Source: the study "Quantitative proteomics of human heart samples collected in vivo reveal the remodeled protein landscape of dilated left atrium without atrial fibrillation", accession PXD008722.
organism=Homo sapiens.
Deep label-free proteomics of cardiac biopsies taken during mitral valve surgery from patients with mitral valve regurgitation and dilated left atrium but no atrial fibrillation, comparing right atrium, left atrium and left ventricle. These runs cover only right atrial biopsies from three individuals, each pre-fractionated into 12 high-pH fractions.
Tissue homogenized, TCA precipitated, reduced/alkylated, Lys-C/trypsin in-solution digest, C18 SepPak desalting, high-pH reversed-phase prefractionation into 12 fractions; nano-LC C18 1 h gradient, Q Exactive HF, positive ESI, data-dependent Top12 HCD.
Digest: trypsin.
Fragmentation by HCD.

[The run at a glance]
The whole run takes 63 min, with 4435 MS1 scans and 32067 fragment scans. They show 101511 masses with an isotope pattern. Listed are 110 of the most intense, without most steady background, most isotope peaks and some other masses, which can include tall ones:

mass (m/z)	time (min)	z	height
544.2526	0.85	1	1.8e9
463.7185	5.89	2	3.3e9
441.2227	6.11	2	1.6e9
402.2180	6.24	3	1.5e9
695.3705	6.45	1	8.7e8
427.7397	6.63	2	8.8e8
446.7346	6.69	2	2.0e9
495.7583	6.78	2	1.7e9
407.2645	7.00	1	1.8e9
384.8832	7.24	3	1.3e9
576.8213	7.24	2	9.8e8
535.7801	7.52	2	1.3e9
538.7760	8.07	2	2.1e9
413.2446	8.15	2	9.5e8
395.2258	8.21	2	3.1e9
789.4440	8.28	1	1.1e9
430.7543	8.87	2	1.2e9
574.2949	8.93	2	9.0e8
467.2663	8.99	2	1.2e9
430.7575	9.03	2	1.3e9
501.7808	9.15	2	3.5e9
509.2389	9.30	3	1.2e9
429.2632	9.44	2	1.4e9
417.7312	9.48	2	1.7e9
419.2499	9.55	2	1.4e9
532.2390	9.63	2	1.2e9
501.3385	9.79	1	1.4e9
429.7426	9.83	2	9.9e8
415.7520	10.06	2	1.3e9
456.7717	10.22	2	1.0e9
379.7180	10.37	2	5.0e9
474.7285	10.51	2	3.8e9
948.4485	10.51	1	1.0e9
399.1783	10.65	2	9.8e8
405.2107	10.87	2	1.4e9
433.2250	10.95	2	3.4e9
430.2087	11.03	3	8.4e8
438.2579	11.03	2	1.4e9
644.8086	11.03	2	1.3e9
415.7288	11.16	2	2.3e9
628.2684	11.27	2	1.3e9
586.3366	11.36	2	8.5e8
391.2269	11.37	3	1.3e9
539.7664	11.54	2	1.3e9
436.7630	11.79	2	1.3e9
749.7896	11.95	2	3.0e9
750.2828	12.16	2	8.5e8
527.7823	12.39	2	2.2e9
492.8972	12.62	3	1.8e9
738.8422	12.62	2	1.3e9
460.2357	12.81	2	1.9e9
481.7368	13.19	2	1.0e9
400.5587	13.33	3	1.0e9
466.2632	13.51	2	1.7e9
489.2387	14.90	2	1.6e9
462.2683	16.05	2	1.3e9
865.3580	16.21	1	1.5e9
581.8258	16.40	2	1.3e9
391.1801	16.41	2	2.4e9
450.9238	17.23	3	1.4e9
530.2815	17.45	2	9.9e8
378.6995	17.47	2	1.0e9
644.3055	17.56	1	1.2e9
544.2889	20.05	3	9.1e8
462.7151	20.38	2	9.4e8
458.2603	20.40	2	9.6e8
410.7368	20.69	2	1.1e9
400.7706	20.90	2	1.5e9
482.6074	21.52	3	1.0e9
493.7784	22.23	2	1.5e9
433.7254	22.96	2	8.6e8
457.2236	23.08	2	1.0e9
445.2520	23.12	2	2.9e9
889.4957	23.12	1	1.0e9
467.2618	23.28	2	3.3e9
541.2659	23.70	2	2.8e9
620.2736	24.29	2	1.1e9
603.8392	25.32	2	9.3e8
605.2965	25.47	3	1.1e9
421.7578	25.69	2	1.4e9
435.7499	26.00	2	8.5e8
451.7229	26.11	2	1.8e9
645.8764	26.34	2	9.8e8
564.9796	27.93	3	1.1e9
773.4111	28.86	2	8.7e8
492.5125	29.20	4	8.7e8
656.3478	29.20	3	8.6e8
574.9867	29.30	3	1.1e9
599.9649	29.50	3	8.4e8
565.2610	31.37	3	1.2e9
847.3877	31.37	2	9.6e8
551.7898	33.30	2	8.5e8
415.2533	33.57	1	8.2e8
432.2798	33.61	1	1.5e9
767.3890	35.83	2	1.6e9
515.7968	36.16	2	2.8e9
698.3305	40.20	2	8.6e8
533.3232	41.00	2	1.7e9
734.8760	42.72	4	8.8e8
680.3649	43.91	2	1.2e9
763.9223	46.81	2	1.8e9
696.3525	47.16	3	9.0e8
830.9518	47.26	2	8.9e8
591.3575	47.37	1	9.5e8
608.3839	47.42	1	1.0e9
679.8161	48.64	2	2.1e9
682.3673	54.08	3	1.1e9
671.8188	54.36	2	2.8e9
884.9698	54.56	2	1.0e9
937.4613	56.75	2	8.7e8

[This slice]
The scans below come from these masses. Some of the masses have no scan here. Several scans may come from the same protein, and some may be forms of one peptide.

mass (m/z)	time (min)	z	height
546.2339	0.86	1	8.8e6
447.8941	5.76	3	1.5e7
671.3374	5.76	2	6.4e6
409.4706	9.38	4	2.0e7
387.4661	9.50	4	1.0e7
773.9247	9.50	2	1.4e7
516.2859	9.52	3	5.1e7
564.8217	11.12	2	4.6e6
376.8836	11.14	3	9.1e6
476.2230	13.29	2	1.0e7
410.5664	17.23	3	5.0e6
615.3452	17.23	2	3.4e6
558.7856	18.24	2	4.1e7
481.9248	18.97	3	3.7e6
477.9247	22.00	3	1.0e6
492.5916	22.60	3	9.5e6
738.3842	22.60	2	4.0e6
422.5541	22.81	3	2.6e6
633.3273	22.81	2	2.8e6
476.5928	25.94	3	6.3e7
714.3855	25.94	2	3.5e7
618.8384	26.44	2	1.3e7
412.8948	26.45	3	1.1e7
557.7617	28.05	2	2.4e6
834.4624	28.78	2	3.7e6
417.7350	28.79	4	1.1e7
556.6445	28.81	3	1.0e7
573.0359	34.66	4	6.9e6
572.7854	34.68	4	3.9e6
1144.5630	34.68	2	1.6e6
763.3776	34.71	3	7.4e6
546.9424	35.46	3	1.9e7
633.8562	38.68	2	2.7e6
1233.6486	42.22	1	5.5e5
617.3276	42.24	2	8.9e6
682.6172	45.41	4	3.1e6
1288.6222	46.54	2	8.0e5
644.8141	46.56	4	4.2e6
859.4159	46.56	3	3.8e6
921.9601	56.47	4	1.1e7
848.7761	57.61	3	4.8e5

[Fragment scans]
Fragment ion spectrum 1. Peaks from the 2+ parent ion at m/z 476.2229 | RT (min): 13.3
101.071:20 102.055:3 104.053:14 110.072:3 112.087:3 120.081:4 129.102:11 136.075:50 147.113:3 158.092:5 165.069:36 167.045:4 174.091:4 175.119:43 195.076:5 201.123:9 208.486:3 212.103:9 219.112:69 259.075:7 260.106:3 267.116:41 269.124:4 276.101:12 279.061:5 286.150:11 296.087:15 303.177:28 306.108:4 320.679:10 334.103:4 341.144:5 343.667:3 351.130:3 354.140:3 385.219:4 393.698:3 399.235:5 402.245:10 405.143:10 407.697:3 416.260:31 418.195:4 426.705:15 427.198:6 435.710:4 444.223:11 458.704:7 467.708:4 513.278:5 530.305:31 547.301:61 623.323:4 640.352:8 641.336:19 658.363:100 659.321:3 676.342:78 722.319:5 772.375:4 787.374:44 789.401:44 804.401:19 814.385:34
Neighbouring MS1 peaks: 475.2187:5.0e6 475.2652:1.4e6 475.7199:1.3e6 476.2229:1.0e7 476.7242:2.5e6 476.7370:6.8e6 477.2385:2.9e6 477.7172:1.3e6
Peptide call: M[+15.9949]QEMLQR - high
From: Septin-5 (SEPTIN5, Q99719)
Explained peaks:
imm. Q: 101.071
imm. E: 102.055
imm. M: 104.053
imm. R-NH3: 112.087
y1-NH3: 158.092
y1: 175.119
b2-CH4SO: 212.103
b2-NH3: 259.075
b2: 276.101
y2-NH3: 286.150
y2: 303.177
b3-CH4SO: 341.144
y6-H2O++: 393.698
y3-NH3: 399.235
b3: 405.143
y3: 416.260
precursor-CH4SO++: 444.223
precursor-NH3++: 467.708
y4: 547.301
y5-NH3: 659.321
y5: 676.342
y6-NH3: 787.374
y6: 804.401

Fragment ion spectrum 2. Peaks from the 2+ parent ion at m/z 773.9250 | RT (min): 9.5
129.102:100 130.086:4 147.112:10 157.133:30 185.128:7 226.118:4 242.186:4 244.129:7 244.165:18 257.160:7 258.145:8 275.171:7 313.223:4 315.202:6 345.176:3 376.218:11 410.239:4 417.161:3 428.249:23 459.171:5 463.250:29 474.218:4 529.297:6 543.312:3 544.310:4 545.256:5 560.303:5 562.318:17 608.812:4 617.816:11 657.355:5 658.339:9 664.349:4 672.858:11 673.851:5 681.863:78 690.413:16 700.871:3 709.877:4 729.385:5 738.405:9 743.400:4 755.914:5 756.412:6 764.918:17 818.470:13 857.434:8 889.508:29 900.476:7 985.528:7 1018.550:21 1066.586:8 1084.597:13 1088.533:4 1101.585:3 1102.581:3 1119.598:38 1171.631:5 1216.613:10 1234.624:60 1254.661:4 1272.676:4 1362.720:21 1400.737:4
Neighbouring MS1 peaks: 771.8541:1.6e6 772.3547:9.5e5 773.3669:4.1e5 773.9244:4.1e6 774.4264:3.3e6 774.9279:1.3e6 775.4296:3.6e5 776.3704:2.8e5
Peptide call: AIKDTEAQKVSTQK - high
From: Titin (TTN, Q8WZ42)
Explained peaks:
y1-H2O: 129.102
y1-NH3: 130.086
y1: 147.112
a2: 157.133
b2: 185.128
internal IK: 242.186
internal KD: 244.129
y2-H2O: 257.160
y2-NH3: 258.145
y2: 275.171
b3: 313.223
internal KVS: 315.202
internal KDT: 345.176
y3: 376.218
b4-H2O: 410.239
internal DTEA: 417.161
b4: 428.249
y4: 463.250
internal KDTE: 474.218
b5: 529.297
y5-H2O: 544.310
y10++: 560.303
y5: 562.318
y11-H2O++: 608.812
y11++: 617.816
b6: 658.339
y12-H2O++: 672.858
y12++: 681.863
y6: 690.413
b13++: 700.871
y13++: 738.405
precursor-H2O++: 764.918
y7: 818.470
b8: 857.434
y8: 889.508
b9: 985.528
y9: 1018.550
b10-H2O: 1066.586
b10: 1084.597
y10-H2O: 1101.585
y10-H2O M+1: 1102.581
y10: 1119.598
b11: 1171.631
y11-H2O: 1216.613
y11: 1234.624
b12-H2O: 1254.661
b12: 1272.676
y12: 1362.720
b13: 1400.737

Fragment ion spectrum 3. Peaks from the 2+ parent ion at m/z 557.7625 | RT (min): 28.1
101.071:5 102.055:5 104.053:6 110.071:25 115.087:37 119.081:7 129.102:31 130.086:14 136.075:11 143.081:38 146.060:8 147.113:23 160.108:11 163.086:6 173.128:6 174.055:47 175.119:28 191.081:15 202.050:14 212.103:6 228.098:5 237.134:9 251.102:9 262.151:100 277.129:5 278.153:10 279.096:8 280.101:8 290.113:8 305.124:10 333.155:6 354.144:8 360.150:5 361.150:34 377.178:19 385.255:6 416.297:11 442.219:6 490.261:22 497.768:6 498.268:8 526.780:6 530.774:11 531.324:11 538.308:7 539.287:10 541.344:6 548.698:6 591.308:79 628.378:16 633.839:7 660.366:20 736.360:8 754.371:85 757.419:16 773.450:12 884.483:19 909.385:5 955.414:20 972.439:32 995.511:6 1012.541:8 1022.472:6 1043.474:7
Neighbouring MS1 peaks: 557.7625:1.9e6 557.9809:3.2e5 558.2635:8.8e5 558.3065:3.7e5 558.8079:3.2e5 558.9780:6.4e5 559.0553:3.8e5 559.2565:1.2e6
Peptide call: AAW[+31.9898]YTIDSR - fairly high
From: Titin (TTN, Q8WZ42)
Explained peaks:
a2: 115.087
imm. Y: 136.075
b2: 143.081
y1: 175.119
y2: 262.151
internal AW[+31.9898]: 290.113
a3: 333.155
y3-NH3: 360.150
b3: 361.150
y3: 377.178
y4: 490.261
y5: 591.308
y6-H2O: 736.360
y6: 754.371
y7-NH3: 955.414
y7: 972.439
y8: 1043.474

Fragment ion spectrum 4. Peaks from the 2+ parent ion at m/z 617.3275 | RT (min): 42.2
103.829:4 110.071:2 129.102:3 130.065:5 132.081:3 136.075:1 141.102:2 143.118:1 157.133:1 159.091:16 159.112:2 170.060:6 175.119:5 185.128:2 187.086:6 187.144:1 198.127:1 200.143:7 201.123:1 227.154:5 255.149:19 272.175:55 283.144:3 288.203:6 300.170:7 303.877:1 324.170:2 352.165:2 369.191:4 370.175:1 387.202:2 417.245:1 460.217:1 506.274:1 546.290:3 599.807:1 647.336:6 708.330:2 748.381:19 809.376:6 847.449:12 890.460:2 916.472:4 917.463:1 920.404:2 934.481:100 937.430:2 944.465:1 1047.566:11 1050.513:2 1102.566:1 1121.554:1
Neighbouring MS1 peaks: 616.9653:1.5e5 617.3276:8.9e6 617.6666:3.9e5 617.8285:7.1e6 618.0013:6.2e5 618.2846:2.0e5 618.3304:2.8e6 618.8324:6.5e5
Peptide call: WISVTTEEIR - high
From: Titin (TTN, Q8WZ42)
Explained peaks:
imm. W: 159.091
y1: 175.119
internal IS: 201.123
a2: 272.175
y2: 288.203
b2: 300.170
y5++: 324.170
b3-H2O: 369.191
b3: 387.202
y3: 417.245
y4: 546.290
y5: 647.336
y6: 748.381
y7: 847.449
y8-H2O: 916.472
y8-NH3: 917.463
y8: 934.481
y9: 1047.566

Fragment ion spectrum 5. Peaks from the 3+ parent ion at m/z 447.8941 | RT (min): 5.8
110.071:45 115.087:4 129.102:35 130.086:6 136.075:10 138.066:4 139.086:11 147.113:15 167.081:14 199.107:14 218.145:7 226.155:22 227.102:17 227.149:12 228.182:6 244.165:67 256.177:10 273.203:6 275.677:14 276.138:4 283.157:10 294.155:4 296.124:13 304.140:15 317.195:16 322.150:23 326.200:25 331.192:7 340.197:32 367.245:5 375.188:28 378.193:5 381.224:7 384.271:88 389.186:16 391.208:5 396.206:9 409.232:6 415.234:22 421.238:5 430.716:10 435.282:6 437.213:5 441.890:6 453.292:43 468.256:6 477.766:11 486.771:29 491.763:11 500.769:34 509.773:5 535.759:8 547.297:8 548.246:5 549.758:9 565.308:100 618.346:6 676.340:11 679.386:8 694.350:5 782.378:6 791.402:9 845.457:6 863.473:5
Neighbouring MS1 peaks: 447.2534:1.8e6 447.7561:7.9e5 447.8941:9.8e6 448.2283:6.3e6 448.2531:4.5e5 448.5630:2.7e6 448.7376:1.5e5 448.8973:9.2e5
Peptide call: RVKS[+79.9663]PEPSHPK - high
From: Titin (TTN, Q8WZ42)
Explained peaks:
imm. H: 110.071
y1-H2O: 129.102
y1-NH3: 130.086
y1: 147.113
internal PE-CO: 199.107
y2-H2O: 226.155
internal PE: 227.102
b4-H3PO4++: 227.149
a2: 228.182
y2: 244.165
b2: 256.177
b5-H3PO4++: 275.677
b4++: 276.138
y5++: 283.157
internal PSH-H2O: 304.140
internal PSH: 322.150
b6-H3PO4++: 340.197
b3-NH3: 367.245
y3: 381.224
b3: 384.271
b6++: 389.186
y7++: 396.206
precursor-H3PO4+++: 415.234
y8-H3PO4++: 430.716
precursor-H2O+++: 441.890
b4-H3PO4: 453.292
y4: 468.256
b9-H3PO4++: 500.769
y5-H2O: 547.297
internal PEPSH: 548.246
b9++: 549.758
y5: 565.308
y6-H2O: 676.340
b6-H3PO4: 679.386
y6: 694.350
y7: 791.402
b8-H3PO4: 863.473

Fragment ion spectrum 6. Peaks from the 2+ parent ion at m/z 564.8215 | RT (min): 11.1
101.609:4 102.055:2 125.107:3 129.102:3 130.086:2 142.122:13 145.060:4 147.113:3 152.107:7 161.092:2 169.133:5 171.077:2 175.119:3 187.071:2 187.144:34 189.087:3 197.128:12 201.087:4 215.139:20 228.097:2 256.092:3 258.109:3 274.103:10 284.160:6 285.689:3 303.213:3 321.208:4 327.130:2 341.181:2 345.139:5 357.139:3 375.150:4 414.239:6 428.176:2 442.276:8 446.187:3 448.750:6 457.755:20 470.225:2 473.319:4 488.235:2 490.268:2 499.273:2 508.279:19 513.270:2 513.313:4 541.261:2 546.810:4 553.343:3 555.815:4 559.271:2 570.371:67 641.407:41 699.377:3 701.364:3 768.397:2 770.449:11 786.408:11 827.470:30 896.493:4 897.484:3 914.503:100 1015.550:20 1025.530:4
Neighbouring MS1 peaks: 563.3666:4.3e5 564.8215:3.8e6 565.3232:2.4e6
Peptide call: LTSGEAPGIRK - high
From: Titin (TTN, Q8WZ42)
Explained peaks:
imm. E: 102.055
y1-H2O: 129.102
y1-NH3: 130.086
internal SG: 145.060
y1: 147.113
internal TS-CO: 161.092
internal TS-H2O: 171.077
internal GE: 187.071
a2: 187.144
internal TS: 189.087
b2-H2O: 197.128
internal EA: 201.087
b2: 215.139
internal SGE-H2O: 256.092
internal GEA: 258.109
internal SGE: 274.103
b3-H2O: 284.160
y5++: 285.689
y2: 303.213
y6++: 321.208
b4-H2O: 341.181
internal SGEA: 345.139
internal TSGE: 375.150
y8++: 414.239
y9-H2O++: 448.750
y9++: 457.755
b5-H2O: 470.225
y4: 473.319
b5: 488.235
y10-H2O++: 499.273
y10++: 508.279
b6-H2O: 541.261
y5-NH3: 553.343
precursor-H2O++: 555.815
b6: 559.271
y5: 570.371
y6: 641.407
y7: 770.449
y8: 827.470
y9-H2O: 896.493
y9-NH3: 897.484
y9: 914.503
y10: 1015.550

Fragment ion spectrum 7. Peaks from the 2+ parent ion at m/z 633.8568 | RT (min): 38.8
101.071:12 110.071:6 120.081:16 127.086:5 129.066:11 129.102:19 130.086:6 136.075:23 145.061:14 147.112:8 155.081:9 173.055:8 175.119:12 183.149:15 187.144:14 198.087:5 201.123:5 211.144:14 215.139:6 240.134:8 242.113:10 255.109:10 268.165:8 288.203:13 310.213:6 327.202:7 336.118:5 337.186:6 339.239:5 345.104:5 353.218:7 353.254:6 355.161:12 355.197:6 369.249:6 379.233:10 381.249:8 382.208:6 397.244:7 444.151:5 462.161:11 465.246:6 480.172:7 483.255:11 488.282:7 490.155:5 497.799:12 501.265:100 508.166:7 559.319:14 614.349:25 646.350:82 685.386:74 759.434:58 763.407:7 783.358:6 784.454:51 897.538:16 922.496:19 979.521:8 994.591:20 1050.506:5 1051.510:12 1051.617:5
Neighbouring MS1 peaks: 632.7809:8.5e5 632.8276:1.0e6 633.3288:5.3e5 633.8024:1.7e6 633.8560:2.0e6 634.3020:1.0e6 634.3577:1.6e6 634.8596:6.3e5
Peptide call: GASGPLVALPGAEK - high
From: Synaptopodin-2 (SYNPO2, Q9UMS6)
Explained peaks:
a2: 101.071
b2: 129.066
y1-H2O: 129.102
y1-NH3: 130.086
y1: 147.112
b3-H2O: 198.087
internal SGP: 242.113
b4-H2O: 255.109
internal GPL: 268.165
internal PLV: 310.213
internal PGAE: 355.161
internal SGPL: 355.197
internal PLVA: 381.249
b6-H2O: 465.246
b6: 483.255
y10++: 497.799
y5: 501.265
y6: 614.349
y7: 685.386
y8: 784.454
y9: 897.538
y10: 994.591
y11: 1051.617

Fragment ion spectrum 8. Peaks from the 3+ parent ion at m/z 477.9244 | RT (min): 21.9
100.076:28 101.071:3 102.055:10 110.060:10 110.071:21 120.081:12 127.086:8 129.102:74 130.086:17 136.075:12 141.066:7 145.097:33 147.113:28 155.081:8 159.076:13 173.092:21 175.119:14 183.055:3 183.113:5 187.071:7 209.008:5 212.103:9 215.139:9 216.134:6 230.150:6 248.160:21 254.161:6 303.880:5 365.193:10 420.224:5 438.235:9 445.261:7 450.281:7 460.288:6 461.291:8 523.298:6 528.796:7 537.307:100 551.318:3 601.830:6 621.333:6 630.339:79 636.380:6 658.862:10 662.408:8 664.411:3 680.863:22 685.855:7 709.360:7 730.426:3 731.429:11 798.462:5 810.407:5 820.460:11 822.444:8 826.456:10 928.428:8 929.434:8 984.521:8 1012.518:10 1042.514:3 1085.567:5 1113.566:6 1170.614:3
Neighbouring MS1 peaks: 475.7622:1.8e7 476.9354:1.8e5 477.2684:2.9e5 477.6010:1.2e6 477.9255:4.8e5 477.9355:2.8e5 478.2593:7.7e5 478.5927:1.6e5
Peptide call: ATGEPRPTAIW[+3.9949]TK - fairly high
From: Titin (TTN, Q8WZ42)
Explained peaks:
imm. E: 102.055
y1-H2O: 129.102
y1-NH3: 130.086
internal TG-H2O: 141.066
a2: 145.097
y1: 147.113
b2-H2O: 155.081
internal TG: 159.076
b2: 173.092
internal GE: 187.071
b3-H2O: 212.103
y2-H2O: 230.150
y2: 248.160
internal PR: 254.161
y3-H2O: 420.224
y3: 438.235
internal PRPTA: 523.298
y9-NH3++: 528.796
y9++: 537.307
y4: 551.318
y10++: 601.830
y11-H2O++: 621.333
y11++: 630.339
internal PRPTAI: 636.380
y12++: 680.863
b7: 709.360
b8: 810.407
y7: 820.460

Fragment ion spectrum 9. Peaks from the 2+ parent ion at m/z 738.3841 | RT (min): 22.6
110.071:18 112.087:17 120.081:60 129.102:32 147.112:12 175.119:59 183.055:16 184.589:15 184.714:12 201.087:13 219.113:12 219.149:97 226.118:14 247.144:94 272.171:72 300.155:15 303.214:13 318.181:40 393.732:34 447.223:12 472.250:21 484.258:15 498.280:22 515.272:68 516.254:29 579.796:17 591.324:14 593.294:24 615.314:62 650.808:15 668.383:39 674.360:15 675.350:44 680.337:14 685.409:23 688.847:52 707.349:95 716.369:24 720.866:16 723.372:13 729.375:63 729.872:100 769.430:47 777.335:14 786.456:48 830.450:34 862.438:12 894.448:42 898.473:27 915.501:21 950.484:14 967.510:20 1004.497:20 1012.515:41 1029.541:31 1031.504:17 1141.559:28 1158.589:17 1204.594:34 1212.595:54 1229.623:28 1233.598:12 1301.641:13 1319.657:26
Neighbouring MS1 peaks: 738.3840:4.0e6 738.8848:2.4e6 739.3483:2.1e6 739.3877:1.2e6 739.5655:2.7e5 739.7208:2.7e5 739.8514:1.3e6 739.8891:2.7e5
Peptide call: VFAENETGLSRPR - high
From: Titin (TTN, Q8WZ42)
Explained peaks:
imm. R-NH3: 112.087
imm. F: 120.081
y1: 175.119
internal AE: 201.087
internal FA: 219.113
a2: 219.149
b2: 247.144
y2: 272.171
b3: 318.181
y7++: 393.732
b4: 447.223
y4-NH3: 498.280
y9++: 515.272
y10++: 579.796
y11++: 615.314
y6-NH3: 668.383
y12-NH3++: 680.337
y6: 685.409
y12++: 688.847
precursor-H2O++: 729.375
precursor-NH3++: 729.872
y7-NH3: 769.430
y7: 786.456
y8-NH3: 898.473
y8: 915.501
y9-NH3: 1012.515
y9: 1029.541
y10-NH3: 1141.559
y10: 1158.589
b11: 1204.594
y11-NH3: 1212.595
y11: 1229.623
b12: 1301.641

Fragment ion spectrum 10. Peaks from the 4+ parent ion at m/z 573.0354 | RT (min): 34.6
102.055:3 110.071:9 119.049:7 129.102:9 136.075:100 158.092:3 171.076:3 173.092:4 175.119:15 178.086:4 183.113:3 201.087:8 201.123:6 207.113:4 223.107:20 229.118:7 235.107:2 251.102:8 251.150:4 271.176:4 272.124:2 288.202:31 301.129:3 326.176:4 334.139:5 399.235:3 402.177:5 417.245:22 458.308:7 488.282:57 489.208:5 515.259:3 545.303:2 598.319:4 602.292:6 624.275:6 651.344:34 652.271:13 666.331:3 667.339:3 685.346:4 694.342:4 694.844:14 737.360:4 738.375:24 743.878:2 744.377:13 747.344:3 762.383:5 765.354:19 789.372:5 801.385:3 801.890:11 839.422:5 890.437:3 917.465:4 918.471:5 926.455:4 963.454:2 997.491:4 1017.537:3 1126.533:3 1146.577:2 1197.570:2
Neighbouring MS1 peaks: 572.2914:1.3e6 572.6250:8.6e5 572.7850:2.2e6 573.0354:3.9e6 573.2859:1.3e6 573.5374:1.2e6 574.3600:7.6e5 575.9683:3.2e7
Peptide call: YSTYHIPTKAEASTSYAELR as its M+1 isotope - high
From: Titin (TTN, Q8WZ42)
Explained peaks:
imm. E: 102.055
imm. H: 110.071
imm. Y: 136.075
y1-NH3: 158.092
internal AE-CO: 173.092
y1: 175.119
internal AE: 201.087
internal YA-CO: 207.113
a2: 223.107
internal YA: 235.107
b2: 251.102
internal HI: 251.150
y2-NH3: 271.176
internal AEA: 272.124
y2: 288.202
internal YH: 301.129
y5++: 326.176
b3-H2O: 334.139
y3-H2O: 399.235
internal TYH: 402.177
y3: 417.245
y4: 488.282
internal STYH: 489.208
internal TYHI: 515.259
internal PTKAEA: 598.319
a5: 624.275
y5: 651.344
b5: 652.271
a6: 737.360
y6: 738.375
b6-H2O: 747.344
y14++: 762.383
b6: 765.354
y7: 839.422
y8: 926.455
b8: 963.454
y9: 997.491
y10: 1126.533
y11: 1197.570

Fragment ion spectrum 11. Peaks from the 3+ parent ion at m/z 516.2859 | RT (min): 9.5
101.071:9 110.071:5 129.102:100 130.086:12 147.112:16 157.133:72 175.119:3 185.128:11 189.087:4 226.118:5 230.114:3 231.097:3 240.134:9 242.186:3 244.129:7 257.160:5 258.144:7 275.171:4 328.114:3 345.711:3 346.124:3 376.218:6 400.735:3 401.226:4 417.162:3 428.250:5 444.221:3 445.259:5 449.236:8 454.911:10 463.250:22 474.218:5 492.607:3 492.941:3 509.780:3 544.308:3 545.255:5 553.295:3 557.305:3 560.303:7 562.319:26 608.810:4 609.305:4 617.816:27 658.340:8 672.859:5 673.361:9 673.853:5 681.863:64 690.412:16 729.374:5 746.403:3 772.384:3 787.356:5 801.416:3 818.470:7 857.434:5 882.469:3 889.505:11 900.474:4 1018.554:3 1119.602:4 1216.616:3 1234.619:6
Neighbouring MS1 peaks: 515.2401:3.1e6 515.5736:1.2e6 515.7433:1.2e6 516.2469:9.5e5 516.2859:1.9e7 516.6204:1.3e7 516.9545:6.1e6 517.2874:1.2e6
The same neutral mass as scan 2, at another charge and at about the same time. Recurring here: scan 2's y7, y8, y9, y10, y10++, y11, y11++ and y12++.
Peptide call: AIKDTEAQKVSTQK - high
From: Titin (TTN, Q8WZ42)
Explained peaks:
imm. Q: 101.071
y1-H2O: 129.102
y1-NH3: 130.086
y1: 147.112
a2: 157.133
b2: 185.128
internal ST: 189.087
internal TQ: 230.114
internal TE: 231.097
internal IK: 242.186
internal KD: 244.129
y2-H2O: 257.160
y2-NH3: 258.144
y2: 275.171
internal DTE-H2O: 328.114
y6++: 345.711
internal DTE: 346.124
y3: 376.218
y7-H2O++: 400.735
y7-NH3++: 401.226
internal DTEA: 417.162
b4: 428.250
y8++: 445.259
y12+++: 454.911
y4: 463.250
internal KDTE: 474.218
y13+++: 492.607
y13+++ M+1: 492.941
y9++: 509.780
y5-H2O: 544.308
y10++: 560.303
y5: 562.319
y11-H2O++: 608.810
y11-NH3++: 609.305
y11++: 617.816
b6: 658.340
y12-H2O++: 672.859
y12++: 681.863
y6: 690.412
b7: 729.374
y7: 818.470
b8: 857.434
y8: 889.505
y9: 1018.554
y10: 1119.602
y11-H2O: 1216.616
y11: 1234.619

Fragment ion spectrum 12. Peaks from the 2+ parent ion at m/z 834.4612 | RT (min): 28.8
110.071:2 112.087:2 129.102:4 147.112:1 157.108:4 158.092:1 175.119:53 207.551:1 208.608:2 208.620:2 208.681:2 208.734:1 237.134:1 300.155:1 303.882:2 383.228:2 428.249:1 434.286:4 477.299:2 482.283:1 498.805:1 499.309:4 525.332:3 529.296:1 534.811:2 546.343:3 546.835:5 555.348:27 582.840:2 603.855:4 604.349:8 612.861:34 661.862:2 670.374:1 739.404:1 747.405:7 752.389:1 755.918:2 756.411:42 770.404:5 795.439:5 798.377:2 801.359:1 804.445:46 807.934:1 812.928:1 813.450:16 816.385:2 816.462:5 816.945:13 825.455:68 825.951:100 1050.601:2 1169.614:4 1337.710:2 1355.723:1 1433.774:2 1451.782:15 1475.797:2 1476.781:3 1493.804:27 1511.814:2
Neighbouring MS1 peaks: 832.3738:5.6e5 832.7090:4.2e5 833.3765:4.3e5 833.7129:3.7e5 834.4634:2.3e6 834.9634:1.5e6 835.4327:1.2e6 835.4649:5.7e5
Peptide call: LSQDDLEIVRPARR - high
From: Titin (TTN, Q8WZ42)
Explained peaks:
imm. R-NH3: 112.087
y1-H2O: 157.108
y1-NH3: 158.092
y1: 175.119
y7++: 434.286
y4-NH3: 482.283
y8++: 498.805
y4: 499.309
y9-H2O++: 546.343
y9-NH3++: 546.835
y9++: 555.348
y10-H2O++: 603.855
y10-NH3++: 604.349
y10++: 612.861
y11-NH3++: 661.862
y11++: 670.374
b13++: 747.405
b7: 801.359
precursor-H2O++: 825.455
precursor-NH3++: 825.951
b10: 1169.614
b12: 1337.710
b13-H2O: 1475.797
b13-NH3: 1476.781
b13: 1493.804

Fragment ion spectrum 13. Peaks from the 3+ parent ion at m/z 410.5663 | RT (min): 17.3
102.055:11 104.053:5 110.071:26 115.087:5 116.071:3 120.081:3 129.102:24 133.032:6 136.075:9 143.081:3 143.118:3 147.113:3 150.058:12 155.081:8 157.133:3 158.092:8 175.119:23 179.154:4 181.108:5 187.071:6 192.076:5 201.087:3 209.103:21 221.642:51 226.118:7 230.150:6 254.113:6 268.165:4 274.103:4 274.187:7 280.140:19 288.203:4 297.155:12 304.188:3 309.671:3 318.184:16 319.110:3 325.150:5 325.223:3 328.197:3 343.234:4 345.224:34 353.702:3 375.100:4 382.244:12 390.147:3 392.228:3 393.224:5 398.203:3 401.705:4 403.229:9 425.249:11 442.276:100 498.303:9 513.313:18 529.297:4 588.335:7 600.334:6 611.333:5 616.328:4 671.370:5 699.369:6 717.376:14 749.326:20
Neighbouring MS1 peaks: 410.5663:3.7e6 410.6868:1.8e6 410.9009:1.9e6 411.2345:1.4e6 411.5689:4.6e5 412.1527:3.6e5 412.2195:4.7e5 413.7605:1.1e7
Peptide call: TKLTSGEAPGIR - high
From: Titin (TTN, Q8WZ42)
Explained peaks:
imm. E: 102.055
internal PG: 155.081
y1-NH3: 158.092
y1: 175.119
internal GE: 187.071
internal EA: 201.087
y4++: 221.642
internal APG: 226.118
b2: 230.150
internal PGI: 268.165
internal SGE: 274.103
y2: 288.203
b3-H2O: 325.223
y3-NH3: 328.197
b3: 343.234
y3: 345.224
y4-NH3: 425.249
y4: 442.276
y5: 513.313
b6: 588.335
b7: 717.376

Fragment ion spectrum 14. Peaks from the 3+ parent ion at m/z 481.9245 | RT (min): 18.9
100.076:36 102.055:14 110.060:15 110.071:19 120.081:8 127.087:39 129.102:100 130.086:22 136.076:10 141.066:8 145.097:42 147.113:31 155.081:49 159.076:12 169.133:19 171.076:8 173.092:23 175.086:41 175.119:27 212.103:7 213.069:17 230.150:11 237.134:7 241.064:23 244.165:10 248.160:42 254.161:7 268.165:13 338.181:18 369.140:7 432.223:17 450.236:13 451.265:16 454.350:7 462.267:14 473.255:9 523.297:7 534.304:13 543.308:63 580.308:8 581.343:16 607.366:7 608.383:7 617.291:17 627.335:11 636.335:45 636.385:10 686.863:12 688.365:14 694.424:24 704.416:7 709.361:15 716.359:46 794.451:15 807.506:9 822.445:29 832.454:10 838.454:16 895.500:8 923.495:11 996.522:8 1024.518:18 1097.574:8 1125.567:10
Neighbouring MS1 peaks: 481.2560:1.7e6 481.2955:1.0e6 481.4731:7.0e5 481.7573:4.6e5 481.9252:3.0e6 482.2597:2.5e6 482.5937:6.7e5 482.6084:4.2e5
Against scan 8, this peptide measures about 12.00 Da heavier. The peaks in common include that scan's b2, b7, y1 and y2. Shifted by that mass, divided by the ion's charge: scan 8's y3 to 450.236, y7 to 832.454, y9++ to 543.308, y11++ to 636.335, y12++ to 686.863.
Peptide call: ATGEPRPTAIW[+15.9949]TK - fairly high
From: Titin (TTN, Q8WZ42)
Explained peaks:
imm. E: 102.055
y1-H2O: 129.102
y1-NH3: 130.086
a2: 145.097
y1: 147.113
b2-H2O: 155.081
b2: 173.092
b3-H2O: 212.103
y2-H2O: 230.150
y2: 248.160
y3-H2O: 432.223
y3: 450.236
internal PRPTA: 523.297
y9-H2O++: 534.304
y9++: 543.308
y11-H2O++: 627.335
y11++: 636.335
internal PRPTAI: 636.385
y12++: 686.863
b7: 709.361
y7: 832.454

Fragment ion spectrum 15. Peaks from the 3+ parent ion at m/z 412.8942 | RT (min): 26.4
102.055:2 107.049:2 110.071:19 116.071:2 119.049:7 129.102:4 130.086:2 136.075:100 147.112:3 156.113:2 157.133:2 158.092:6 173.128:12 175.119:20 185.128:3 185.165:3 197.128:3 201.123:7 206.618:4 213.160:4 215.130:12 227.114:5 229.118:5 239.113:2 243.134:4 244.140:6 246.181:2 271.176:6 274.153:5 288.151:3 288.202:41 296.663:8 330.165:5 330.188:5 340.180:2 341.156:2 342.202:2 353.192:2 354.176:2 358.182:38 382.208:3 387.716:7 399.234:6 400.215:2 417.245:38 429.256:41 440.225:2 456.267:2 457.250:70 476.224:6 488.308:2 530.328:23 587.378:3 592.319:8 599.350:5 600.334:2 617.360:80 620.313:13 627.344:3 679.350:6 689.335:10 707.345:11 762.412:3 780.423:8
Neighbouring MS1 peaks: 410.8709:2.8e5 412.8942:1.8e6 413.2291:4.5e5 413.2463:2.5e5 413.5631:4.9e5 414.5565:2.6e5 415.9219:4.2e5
Peptide call: SRNVYSLEIR - high
From: Titin (TTN, Q8WZ42)
Explained peaks:
imm. E: 102.055
imm. Y: 136.075
y1-NH3: 158.092
internal SL-CO: 173.128
y1: 175.119
internal SL: 201.123
b2-NH3: 227.114
internal LE: 243.134
b2: 244.140
y2-NH3: 271.176
y2: 288.202
internal SLE: 330.165
a3: 330.188
b3-NH3: 341.156
b6++: 354.176
b3: 358.182
y3-H2O: 399.234
y3-NH3: 400.215
y3: 417.245
a4: 429.256
b4-NH3: 440.225
b4: 457.250
y4: 530.328
a5: 592.319
y5-H2O: 599.350
y5-NH3: 600.334
y5: 617.360
b5: 620.313
a6: 679.350
b6-H2O: 689.335
b6: 707.345
y6-H2O: 762.412
y6: 780.423

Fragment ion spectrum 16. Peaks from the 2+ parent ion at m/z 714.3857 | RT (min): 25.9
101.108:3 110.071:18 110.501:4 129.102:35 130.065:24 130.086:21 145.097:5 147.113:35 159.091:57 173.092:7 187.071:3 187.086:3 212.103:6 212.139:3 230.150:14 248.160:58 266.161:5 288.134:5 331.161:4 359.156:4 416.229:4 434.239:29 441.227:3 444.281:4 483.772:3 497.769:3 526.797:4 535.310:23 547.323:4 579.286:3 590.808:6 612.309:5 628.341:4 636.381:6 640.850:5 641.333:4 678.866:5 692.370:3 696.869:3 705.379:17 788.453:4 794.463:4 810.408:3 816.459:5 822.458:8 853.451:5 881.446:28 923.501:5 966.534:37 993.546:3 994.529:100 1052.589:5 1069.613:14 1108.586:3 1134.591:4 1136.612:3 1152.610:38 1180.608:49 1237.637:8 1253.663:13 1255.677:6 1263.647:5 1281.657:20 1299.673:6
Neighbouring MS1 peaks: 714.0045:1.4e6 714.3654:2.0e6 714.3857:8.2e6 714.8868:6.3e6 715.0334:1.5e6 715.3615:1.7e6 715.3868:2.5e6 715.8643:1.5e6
Relative to scan 8, the neutral mass is about 3.99 Da lighter. Shared peaks include that scan's b2, b8, y1 and y2. Shifted by that mass, divided by the ion's charge: scan 8's y3 to 434.239, y4 to 547.323, y7 to 816.459, y9++ to 535.310, y11++ to 628.341.
Peptide call: ATGEPRPTAIWTK - high
From: Titin (TTN, Q8WZ42)
Explained peaks:
imm. K: 101.108
y1-H2O: 129.102
y1-NH3: 130.086
a2: 145.097
y1: 147.113
imm. W: 159.091
b2: 173.092
internal GE: 187.071
b3-H2O: 212.103
y2-H2O: 230.150
y2: 248.160
internal WT: 288.134
a4: 331.161
b4: 359.156
y3-H2O: 416.229
y3: 434.239
b9++: 441.227
b10++: 497.769
y9-NH3++: 526.797
y9++: 535.310
y4: 547.323
b11++: 590.808
b6: 612.309
y11++: 628.341
internal PRPTAI: 636.381
b12++: 641.333
y12++: 678.866
precursor-H2O++: 705.379
b8: 810.408
y7: 816.459
a9: 853.451
b9: 881.446
a10: 966.534
b10: 994.529
y9-NH3: 1052.589
y9: 1069.613
a11: 1152.610
b11: 1180.608
a12: 1253.663
y11: 1255.677
b12-H2O: 1263.647
b12: 1281.657

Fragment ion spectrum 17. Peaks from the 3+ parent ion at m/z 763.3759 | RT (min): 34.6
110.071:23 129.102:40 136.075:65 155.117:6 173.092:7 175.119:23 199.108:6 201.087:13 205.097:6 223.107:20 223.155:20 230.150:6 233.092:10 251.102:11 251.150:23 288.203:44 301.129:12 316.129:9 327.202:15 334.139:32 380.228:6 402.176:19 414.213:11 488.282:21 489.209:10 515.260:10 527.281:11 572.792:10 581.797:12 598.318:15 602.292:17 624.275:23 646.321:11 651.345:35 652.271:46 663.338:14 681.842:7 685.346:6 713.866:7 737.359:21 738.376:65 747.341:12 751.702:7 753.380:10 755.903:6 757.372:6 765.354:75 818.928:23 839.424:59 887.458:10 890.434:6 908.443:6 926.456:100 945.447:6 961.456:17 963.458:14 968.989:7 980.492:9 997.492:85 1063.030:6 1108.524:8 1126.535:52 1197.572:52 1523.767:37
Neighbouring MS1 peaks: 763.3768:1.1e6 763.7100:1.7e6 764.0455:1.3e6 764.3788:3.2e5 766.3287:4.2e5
Peptide call: YSTYHIPTKAEASTSYAELR - high
From: Titin (TTN, Q8WZ42)
Explained peaks:
imm. H: 110.071
imm. Y: 136.075
internal AE-CO: 173.092
y1: 175.119
internal PT: 199.108
internal AE: 201.087
a2: 223.107
internal HI-CO: 223.155
internal TK: 230.150
b2-H2O: 233.092
b2: 251.102
internal HI: 251.150
y2: 288.203
internal YH: 301.129
internal PTK: 327.202
b3-H2O: 334.139
internal TYH: 402.176
internal YHI: 414.213
y4: 488.282
internal STYH: 489.209
internal TYHI: 515.260
internal PTKAE: 527.281
b10-H2O++: 572.792
b10++: 581.797
internal PTKAEA: 598.318
a5: 624.275
b11++: 646.321
y5: 651.345
b5: 652.271
y12++: 663.338
b12++: 681.842
y13++: 713.866
a6: 737.359
y6: 738.376
b6-H2O: 747.341
y14-H2O++: 753.380
precursor-H2O+++: 757.372
b6: 765.354
y15++: 818.928
y7: 839.424
y16++: 887.458
y8-H2O: 908.443
y8: 926.456
b8-H2O: 945.447
b8: 963.458
y17++: 968.989
y9: 997.492
y19++: 1063.030
y10-H2O: 1108.524
y10: 1126.535
y11: 1197.572
y14: 1523.767

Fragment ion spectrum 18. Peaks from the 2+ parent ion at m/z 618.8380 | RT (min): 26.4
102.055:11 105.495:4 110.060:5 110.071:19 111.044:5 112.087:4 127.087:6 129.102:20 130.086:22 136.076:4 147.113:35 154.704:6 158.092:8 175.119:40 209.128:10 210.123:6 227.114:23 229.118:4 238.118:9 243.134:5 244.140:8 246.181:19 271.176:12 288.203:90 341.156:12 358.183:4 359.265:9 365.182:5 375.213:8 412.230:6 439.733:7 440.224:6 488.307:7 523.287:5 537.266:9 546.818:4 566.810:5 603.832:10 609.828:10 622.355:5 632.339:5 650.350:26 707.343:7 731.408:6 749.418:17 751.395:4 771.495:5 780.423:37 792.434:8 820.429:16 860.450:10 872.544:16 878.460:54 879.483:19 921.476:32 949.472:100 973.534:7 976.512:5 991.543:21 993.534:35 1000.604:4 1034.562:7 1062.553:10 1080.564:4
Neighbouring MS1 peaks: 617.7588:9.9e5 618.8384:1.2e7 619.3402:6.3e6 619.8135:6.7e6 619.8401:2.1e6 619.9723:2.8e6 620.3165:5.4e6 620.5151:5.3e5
Same neutral mass as scan 15, in a different charge state and at about the same time. The peaks in common include scan 15's b2, b3, b6, y1, y2 and y6.
Peptide call: SRNVYSLEIR - high
From: Titin (TTN, Q8WZ42)
Explained peaks:
imm. E: 102.055
imm. R-NH3: 112.087
imm. Y: 136.076
y1-NH3: 158.092
y1: 175.119
b2-NH3: 227.114
internal LE: 243.134
b2: 244.140
y2-NH3: 271.176
y2: 288.203
b3-NH3: 341.156
b3: 358.183
b4-NH3: 440.224
y9-NH3++: 566.810
precursor-H2O++: 609.828
b6: 707.343
y6: 780.423
a7: 792.434
b7: 820.429
y7: 879.483
a8: 921.476
b8: 949.472
y8-NH3: 976.512
y8: 993.534
a9: 1034.562
b9: 1062.553

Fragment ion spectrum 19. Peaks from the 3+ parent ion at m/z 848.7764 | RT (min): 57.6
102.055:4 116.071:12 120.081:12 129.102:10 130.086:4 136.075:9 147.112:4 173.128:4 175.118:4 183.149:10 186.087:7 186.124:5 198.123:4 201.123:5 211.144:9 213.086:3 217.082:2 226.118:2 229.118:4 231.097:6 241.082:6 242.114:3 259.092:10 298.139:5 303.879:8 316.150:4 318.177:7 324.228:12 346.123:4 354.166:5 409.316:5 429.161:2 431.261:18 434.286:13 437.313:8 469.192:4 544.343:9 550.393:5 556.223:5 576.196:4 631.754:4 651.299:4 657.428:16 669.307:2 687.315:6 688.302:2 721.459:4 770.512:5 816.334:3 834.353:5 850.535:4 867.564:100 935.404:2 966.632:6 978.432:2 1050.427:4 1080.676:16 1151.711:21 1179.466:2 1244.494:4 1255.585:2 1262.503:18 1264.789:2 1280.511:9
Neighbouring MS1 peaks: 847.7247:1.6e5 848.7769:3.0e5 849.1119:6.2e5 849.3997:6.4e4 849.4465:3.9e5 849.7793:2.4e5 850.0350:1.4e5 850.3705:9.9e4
Peptide call: EELDSLM[+15.9949]TDETIANVPILILGNK - high
From: Small COPII coat GTPase SAR1B (SAR1B, Q9Y6B6)
Explained peaks:
a1: 102.055
y1-H2O: 129.102
y1-NH3: 130.086
y1: 147.112
internal SL-CO: 173.128
internal PI-CO: 183.149
internal AN: 186.087
internal SL: 201.123
internal PI: 211.144
internal TD: 217.082
internal LD: 229.118
a2: 231.097
b2-H2O: 241.082
b2: 259.092
internal LDS-H2O: 298.139
internal LDS: 316.150
y3: 318.177
internal PIL: 324.228
internal TDE: 346.123
b3-H2O: 354.166
y4: 431.261
y8++: 434.286
internal PILI: 437.313
b4-H2O: 469.192
y5: 544.343
internal PILIL: 550.393
b5-H2O: 556.223
y6: 657.428
b6-H2O: 669.307
b6: 687.315
y7: 770.512
b7: 834.353
y8-NH3: 850.535
y8: 867.564
b8: 935.404
y9: 966.632
b9: 1050.427
y10: 1080.676
y11: 1151.711
b10: 1179.466
b11-H2O: 1262.503
y12: 1264.789
b11: 1280.511

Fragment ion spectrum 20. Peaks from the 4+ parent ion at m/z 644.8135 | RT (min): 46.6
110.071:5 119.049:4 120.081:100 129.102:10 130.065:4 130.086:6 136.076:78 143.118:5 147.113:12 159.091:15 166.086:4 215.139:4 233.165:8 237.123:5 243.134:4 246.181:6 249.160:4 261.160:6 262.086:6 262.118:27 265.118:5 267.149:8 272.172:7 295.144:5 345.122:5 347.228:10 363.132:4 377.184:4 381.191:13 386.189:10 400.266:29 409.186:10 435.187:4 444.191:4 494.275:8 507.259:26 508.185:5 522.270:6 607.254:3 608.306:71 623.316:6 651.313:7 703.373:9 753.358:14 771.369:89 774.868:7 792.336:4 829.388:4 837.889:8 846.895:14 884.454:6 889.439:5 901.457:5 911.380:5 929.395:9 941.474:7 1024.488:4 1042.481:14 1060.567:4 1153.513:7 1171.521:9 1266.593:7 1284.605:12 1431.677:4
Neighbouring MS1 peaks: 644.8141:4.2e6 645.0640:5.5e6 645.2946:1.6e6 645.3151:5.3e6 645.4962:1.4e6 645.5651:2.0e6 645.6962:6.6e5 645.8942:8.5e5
Peptide call: GGFFLEIHKTDTSDSGLYTC[+57.0215]TVK - high
From: Titin (TTN, Q8WZ42)
Explained peaks:
imm. H: 110.071
imm. F: 120.081
y1-H2O: 129.102
y1-NH3: 130.086
imm. Y: 136.076
y1: 147.113
internal LE-CO: 215.139
internal FL-CO: 233.165
internal YT-CO: 237.123
internal LE: 243.134
y2: 246.181
internal FL: 261.160
internal TC[+57.0215]: 262.086
b3: 262.118
internal YT: 265.118
internal FF-CO: 267.149
internal FF: 295.144
internal TC[+57.0215]T-H2O: 345.122
y3: 347.228
internal TC[+57.0215]T: 363.132
y6-H2O++: 377.184
a4: 381.191
y6++: 386.189
b4: 409.186
a5: 494.275
y4: 507.259
b5: 522.270
y5: 608.306
b11++: 623.316
b6: 651.313
y6-H2O: 753.358
y6: 771.369
b14++: 774.868
y15-H2O++: 829.388
b16-H2O++: 837.889
b16++: 846.895
y7: 884.454
b8: 901.457
y8: 941.474

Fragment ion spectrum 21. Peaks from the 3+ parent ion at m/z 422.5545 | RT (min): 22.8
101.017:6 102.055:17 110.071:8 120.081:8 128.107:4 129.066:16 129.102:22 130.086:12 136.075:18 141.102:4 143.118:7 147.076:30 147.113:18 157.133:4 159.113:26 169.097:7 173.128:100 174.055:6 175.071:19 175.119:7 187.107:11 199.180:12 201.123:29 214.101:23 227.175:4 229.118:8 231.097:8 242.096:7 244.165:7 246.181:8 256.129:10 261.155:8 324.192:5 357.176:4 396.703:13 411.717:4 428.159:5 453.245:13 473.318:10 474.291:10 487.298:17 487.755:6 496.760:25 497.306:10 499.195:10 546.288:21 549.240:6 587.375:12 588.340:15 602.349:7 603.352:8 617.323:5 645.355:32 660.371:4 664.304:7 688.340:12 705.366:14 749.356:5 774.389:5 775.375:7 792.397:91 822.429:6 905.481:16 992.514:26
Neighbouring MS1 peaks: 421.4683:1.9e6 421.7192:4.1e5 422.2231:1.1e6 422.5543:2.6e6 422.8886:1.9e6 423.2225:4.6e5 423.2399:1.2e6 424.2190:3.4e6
Peptide call: SSVSLSW[+31.9898]SRPK - fairly high
From: Titin (TTN, Q8WZ42)
Explained peaks:
y1-H2O: 129.102
y1-NH3: 130.086
a2: 147.076
y1: 147.113
b2: 175.071
y2: 244.165
b3-H2O: 256.129
y6++: 396.703
y7++: 453.245
y4: 487.298
y8-H2O++: 487.755
y8++: 496.760
internal SW[+31.9898]SR: 549.240
y5-NH3: 688.340
y5: 705.366
y6-H2O: 774.389
y6-NH3: 775.375
y6: 792.397
y7: 905.481
y8: 992.514

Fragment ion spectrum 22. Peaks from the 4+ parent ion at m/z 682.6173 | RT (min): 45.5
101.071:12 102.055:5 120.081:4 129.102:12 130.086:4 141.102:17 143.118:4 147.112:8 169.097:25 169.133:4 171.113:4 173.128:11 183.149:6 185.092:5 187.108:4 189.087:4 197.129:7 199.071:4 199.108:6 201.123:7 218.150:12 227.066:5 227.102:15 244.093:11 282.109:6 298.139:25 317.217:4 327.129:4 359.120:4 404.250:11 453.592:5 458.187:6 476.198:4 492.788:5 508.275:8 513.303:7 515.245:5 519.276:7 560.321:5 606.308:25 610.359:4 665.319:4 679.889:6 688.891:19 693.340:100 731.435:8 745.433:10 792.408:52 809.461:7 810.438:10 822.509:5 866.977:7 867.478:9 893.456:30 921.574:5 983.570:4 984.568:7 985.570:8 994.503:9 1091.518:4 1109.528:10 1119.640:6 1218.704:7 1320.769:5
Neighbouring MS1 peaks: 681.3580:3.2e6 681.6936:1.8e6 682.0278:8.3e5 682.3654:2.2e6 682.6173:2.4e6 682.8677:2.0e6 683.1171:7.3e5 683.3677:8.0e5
Peptide call: APEPISSKPVIVTGLQDTTVSSDSVAK as its M+1 isotope - high
From: Titin (TTN, Q8WZ42)
Explained peaks:
imm. Q: 101.071
imm. E: 102.055
y1-H2O: 129.102
y1-NH3: 130.086
a2: 141.102
internal GL-CO: 143.118
y1: 147.112
b2: 169.097
internal PV-CO: 169.133
internal GL: 171.113
internal VS: 187.108
internal PV: 197.129
internal PE-CO: 199.108
y2-NH3: 201.123
y2: 218.150
internal PE: 227.102
internal QD: 244.093
b3: 298.139
y3: 317.217
y4: 404.250
b5: 508.275
internal PISSK: 513.303
y5: 519.276
b11++: 560.321
y6: 606.308
internal PISSKP: 610.359
b14-H2O++: 679.889
b14++: 688.891
y7: 693.340
b15++: 745.433
y8: 792.408
b16++: 809.461
b8: 810.438
b17++: 866.977
b17++ M+1: 867.478
y9: 893.456
y10: 994.503
y11-H2O: 1091.518
y11: 1109.528
b11: 1119.640
b12: 1218.704

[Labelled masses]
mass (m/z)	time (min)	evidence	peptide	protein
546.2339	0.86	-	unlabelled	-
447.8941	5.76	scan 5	RVKS[+79.9663]PEPSHPK	TTN
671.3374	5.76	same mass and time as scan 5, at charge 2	RVKS[+79.9663]PEPSHPK	TTN
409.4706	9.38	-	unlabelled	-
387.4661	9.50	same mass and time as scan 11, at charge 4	AIKDTEAQKVSTQK	TTN
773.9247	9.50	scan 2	AIKDTEAQKVSTQK	TTN
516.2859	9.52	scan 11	AIKDTEAQKVSTQK	TTN
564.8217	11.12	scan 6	LTSGEAPGIRK	TTN
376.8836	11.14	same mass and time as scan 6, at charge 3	LTSGEAPGIRK	TTN
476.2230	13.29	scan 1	M[+15.9949]QEMLQR	SEPTIN5
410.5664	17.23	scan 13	TKLTSGEAPGIR	TTN
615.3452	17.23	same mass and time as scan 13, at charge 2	TKLTSGEAPGIR	TTN
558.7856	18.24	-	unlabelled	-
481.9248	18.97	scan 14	ATGEPRPTAIW[+15.9949]TK	TTN
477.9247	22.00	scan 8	ATGEPRPTAIW[+3.9949]TK	TTN
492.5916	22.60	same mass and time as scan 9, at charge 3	VFAENETGLSRPR	TTN
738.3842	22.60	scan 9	VFAENETGLSRPR	TTN
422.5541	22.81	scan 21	SSVSLSW[+31.9898]SRPK	TTN
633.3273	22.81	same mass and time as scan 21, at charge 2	SSVSLSW[+31.9898]SRPK	TTN
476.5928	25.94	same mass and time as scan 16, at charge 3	ATGEPRPTAIWTK	TTN
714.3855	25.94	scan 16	ATGEPRPTAIWTK	TTN
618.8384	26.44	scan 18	SRNVYSLEIR	TTN
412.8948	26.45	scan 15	SRNVYSLEIR	TTN
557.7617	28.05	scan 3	AAW[+31.9898]YTIDSR	TTN
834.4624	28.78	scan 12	LSQDDLEIVRPARR	TTN
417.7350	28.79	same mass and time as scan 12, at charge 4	LSQDDLEIVRPARR	TTN
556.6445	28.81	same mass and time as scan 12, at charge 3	LSQDDLEIVRPARR	TTN
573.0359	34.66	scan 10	YSTYHIPTKAEASTSYAELR as its M+1 isotope	TTN
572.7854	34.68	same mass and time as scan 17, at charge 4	YSTYHIPTKAEASTSYAELR	TTN
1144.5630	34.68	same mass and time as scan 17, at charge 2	YSTYHIPTKAEASTSYAELR	TTN
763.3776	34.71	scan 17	YSTYHIPTKAEASTSYAELR	TTN
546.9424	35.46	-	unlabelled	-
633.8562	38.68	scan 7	GASGPLVALPGAEK	SYNPO2
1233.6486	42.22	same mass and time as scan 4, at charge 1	WISVTTEEIR	TTN
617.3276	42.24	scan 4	WISVTTEEIR	TTN
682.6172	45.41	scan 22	APEPISSKPVIVTGLQDTTVSSDSVAK as its M+1 isotope	TTN
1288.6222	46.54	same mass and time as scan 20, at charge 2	GGFFLEIHKTDTSDSGLYTC[+57.0215]TVK	TTN
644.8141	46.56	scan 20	GGFFLEIHKTDTSDSGLYTC[+57.0215]TVK	TTN
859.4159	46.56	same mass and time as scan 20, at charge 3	GGFFLEIHKTDTSDSGLYTC[+57.0215]TVK	TTN
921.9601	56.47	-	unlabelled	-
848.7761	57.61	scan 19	EELDSLM[+15.9949]TDETIANVPILILGNK	SAR1B

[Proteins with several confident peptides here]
- Scans 2, 3, 4, 5, 6, 8, 9, 10, 11, 12, 13, 14, 15, 16, 17, 18, 20, 21 and 22: 14 peptides of Titin (TTN, Q8WZ42). These scans cover residues 31200-31208, 31271-31281, 31432-31444, 31452-31464, 31798-31807, 32983-32996, 33087-33106, 33611-33621, 33771-33797, 33802-33814, 33832-33854, 33870-33883 and 34112-34121 of its 34350 residues.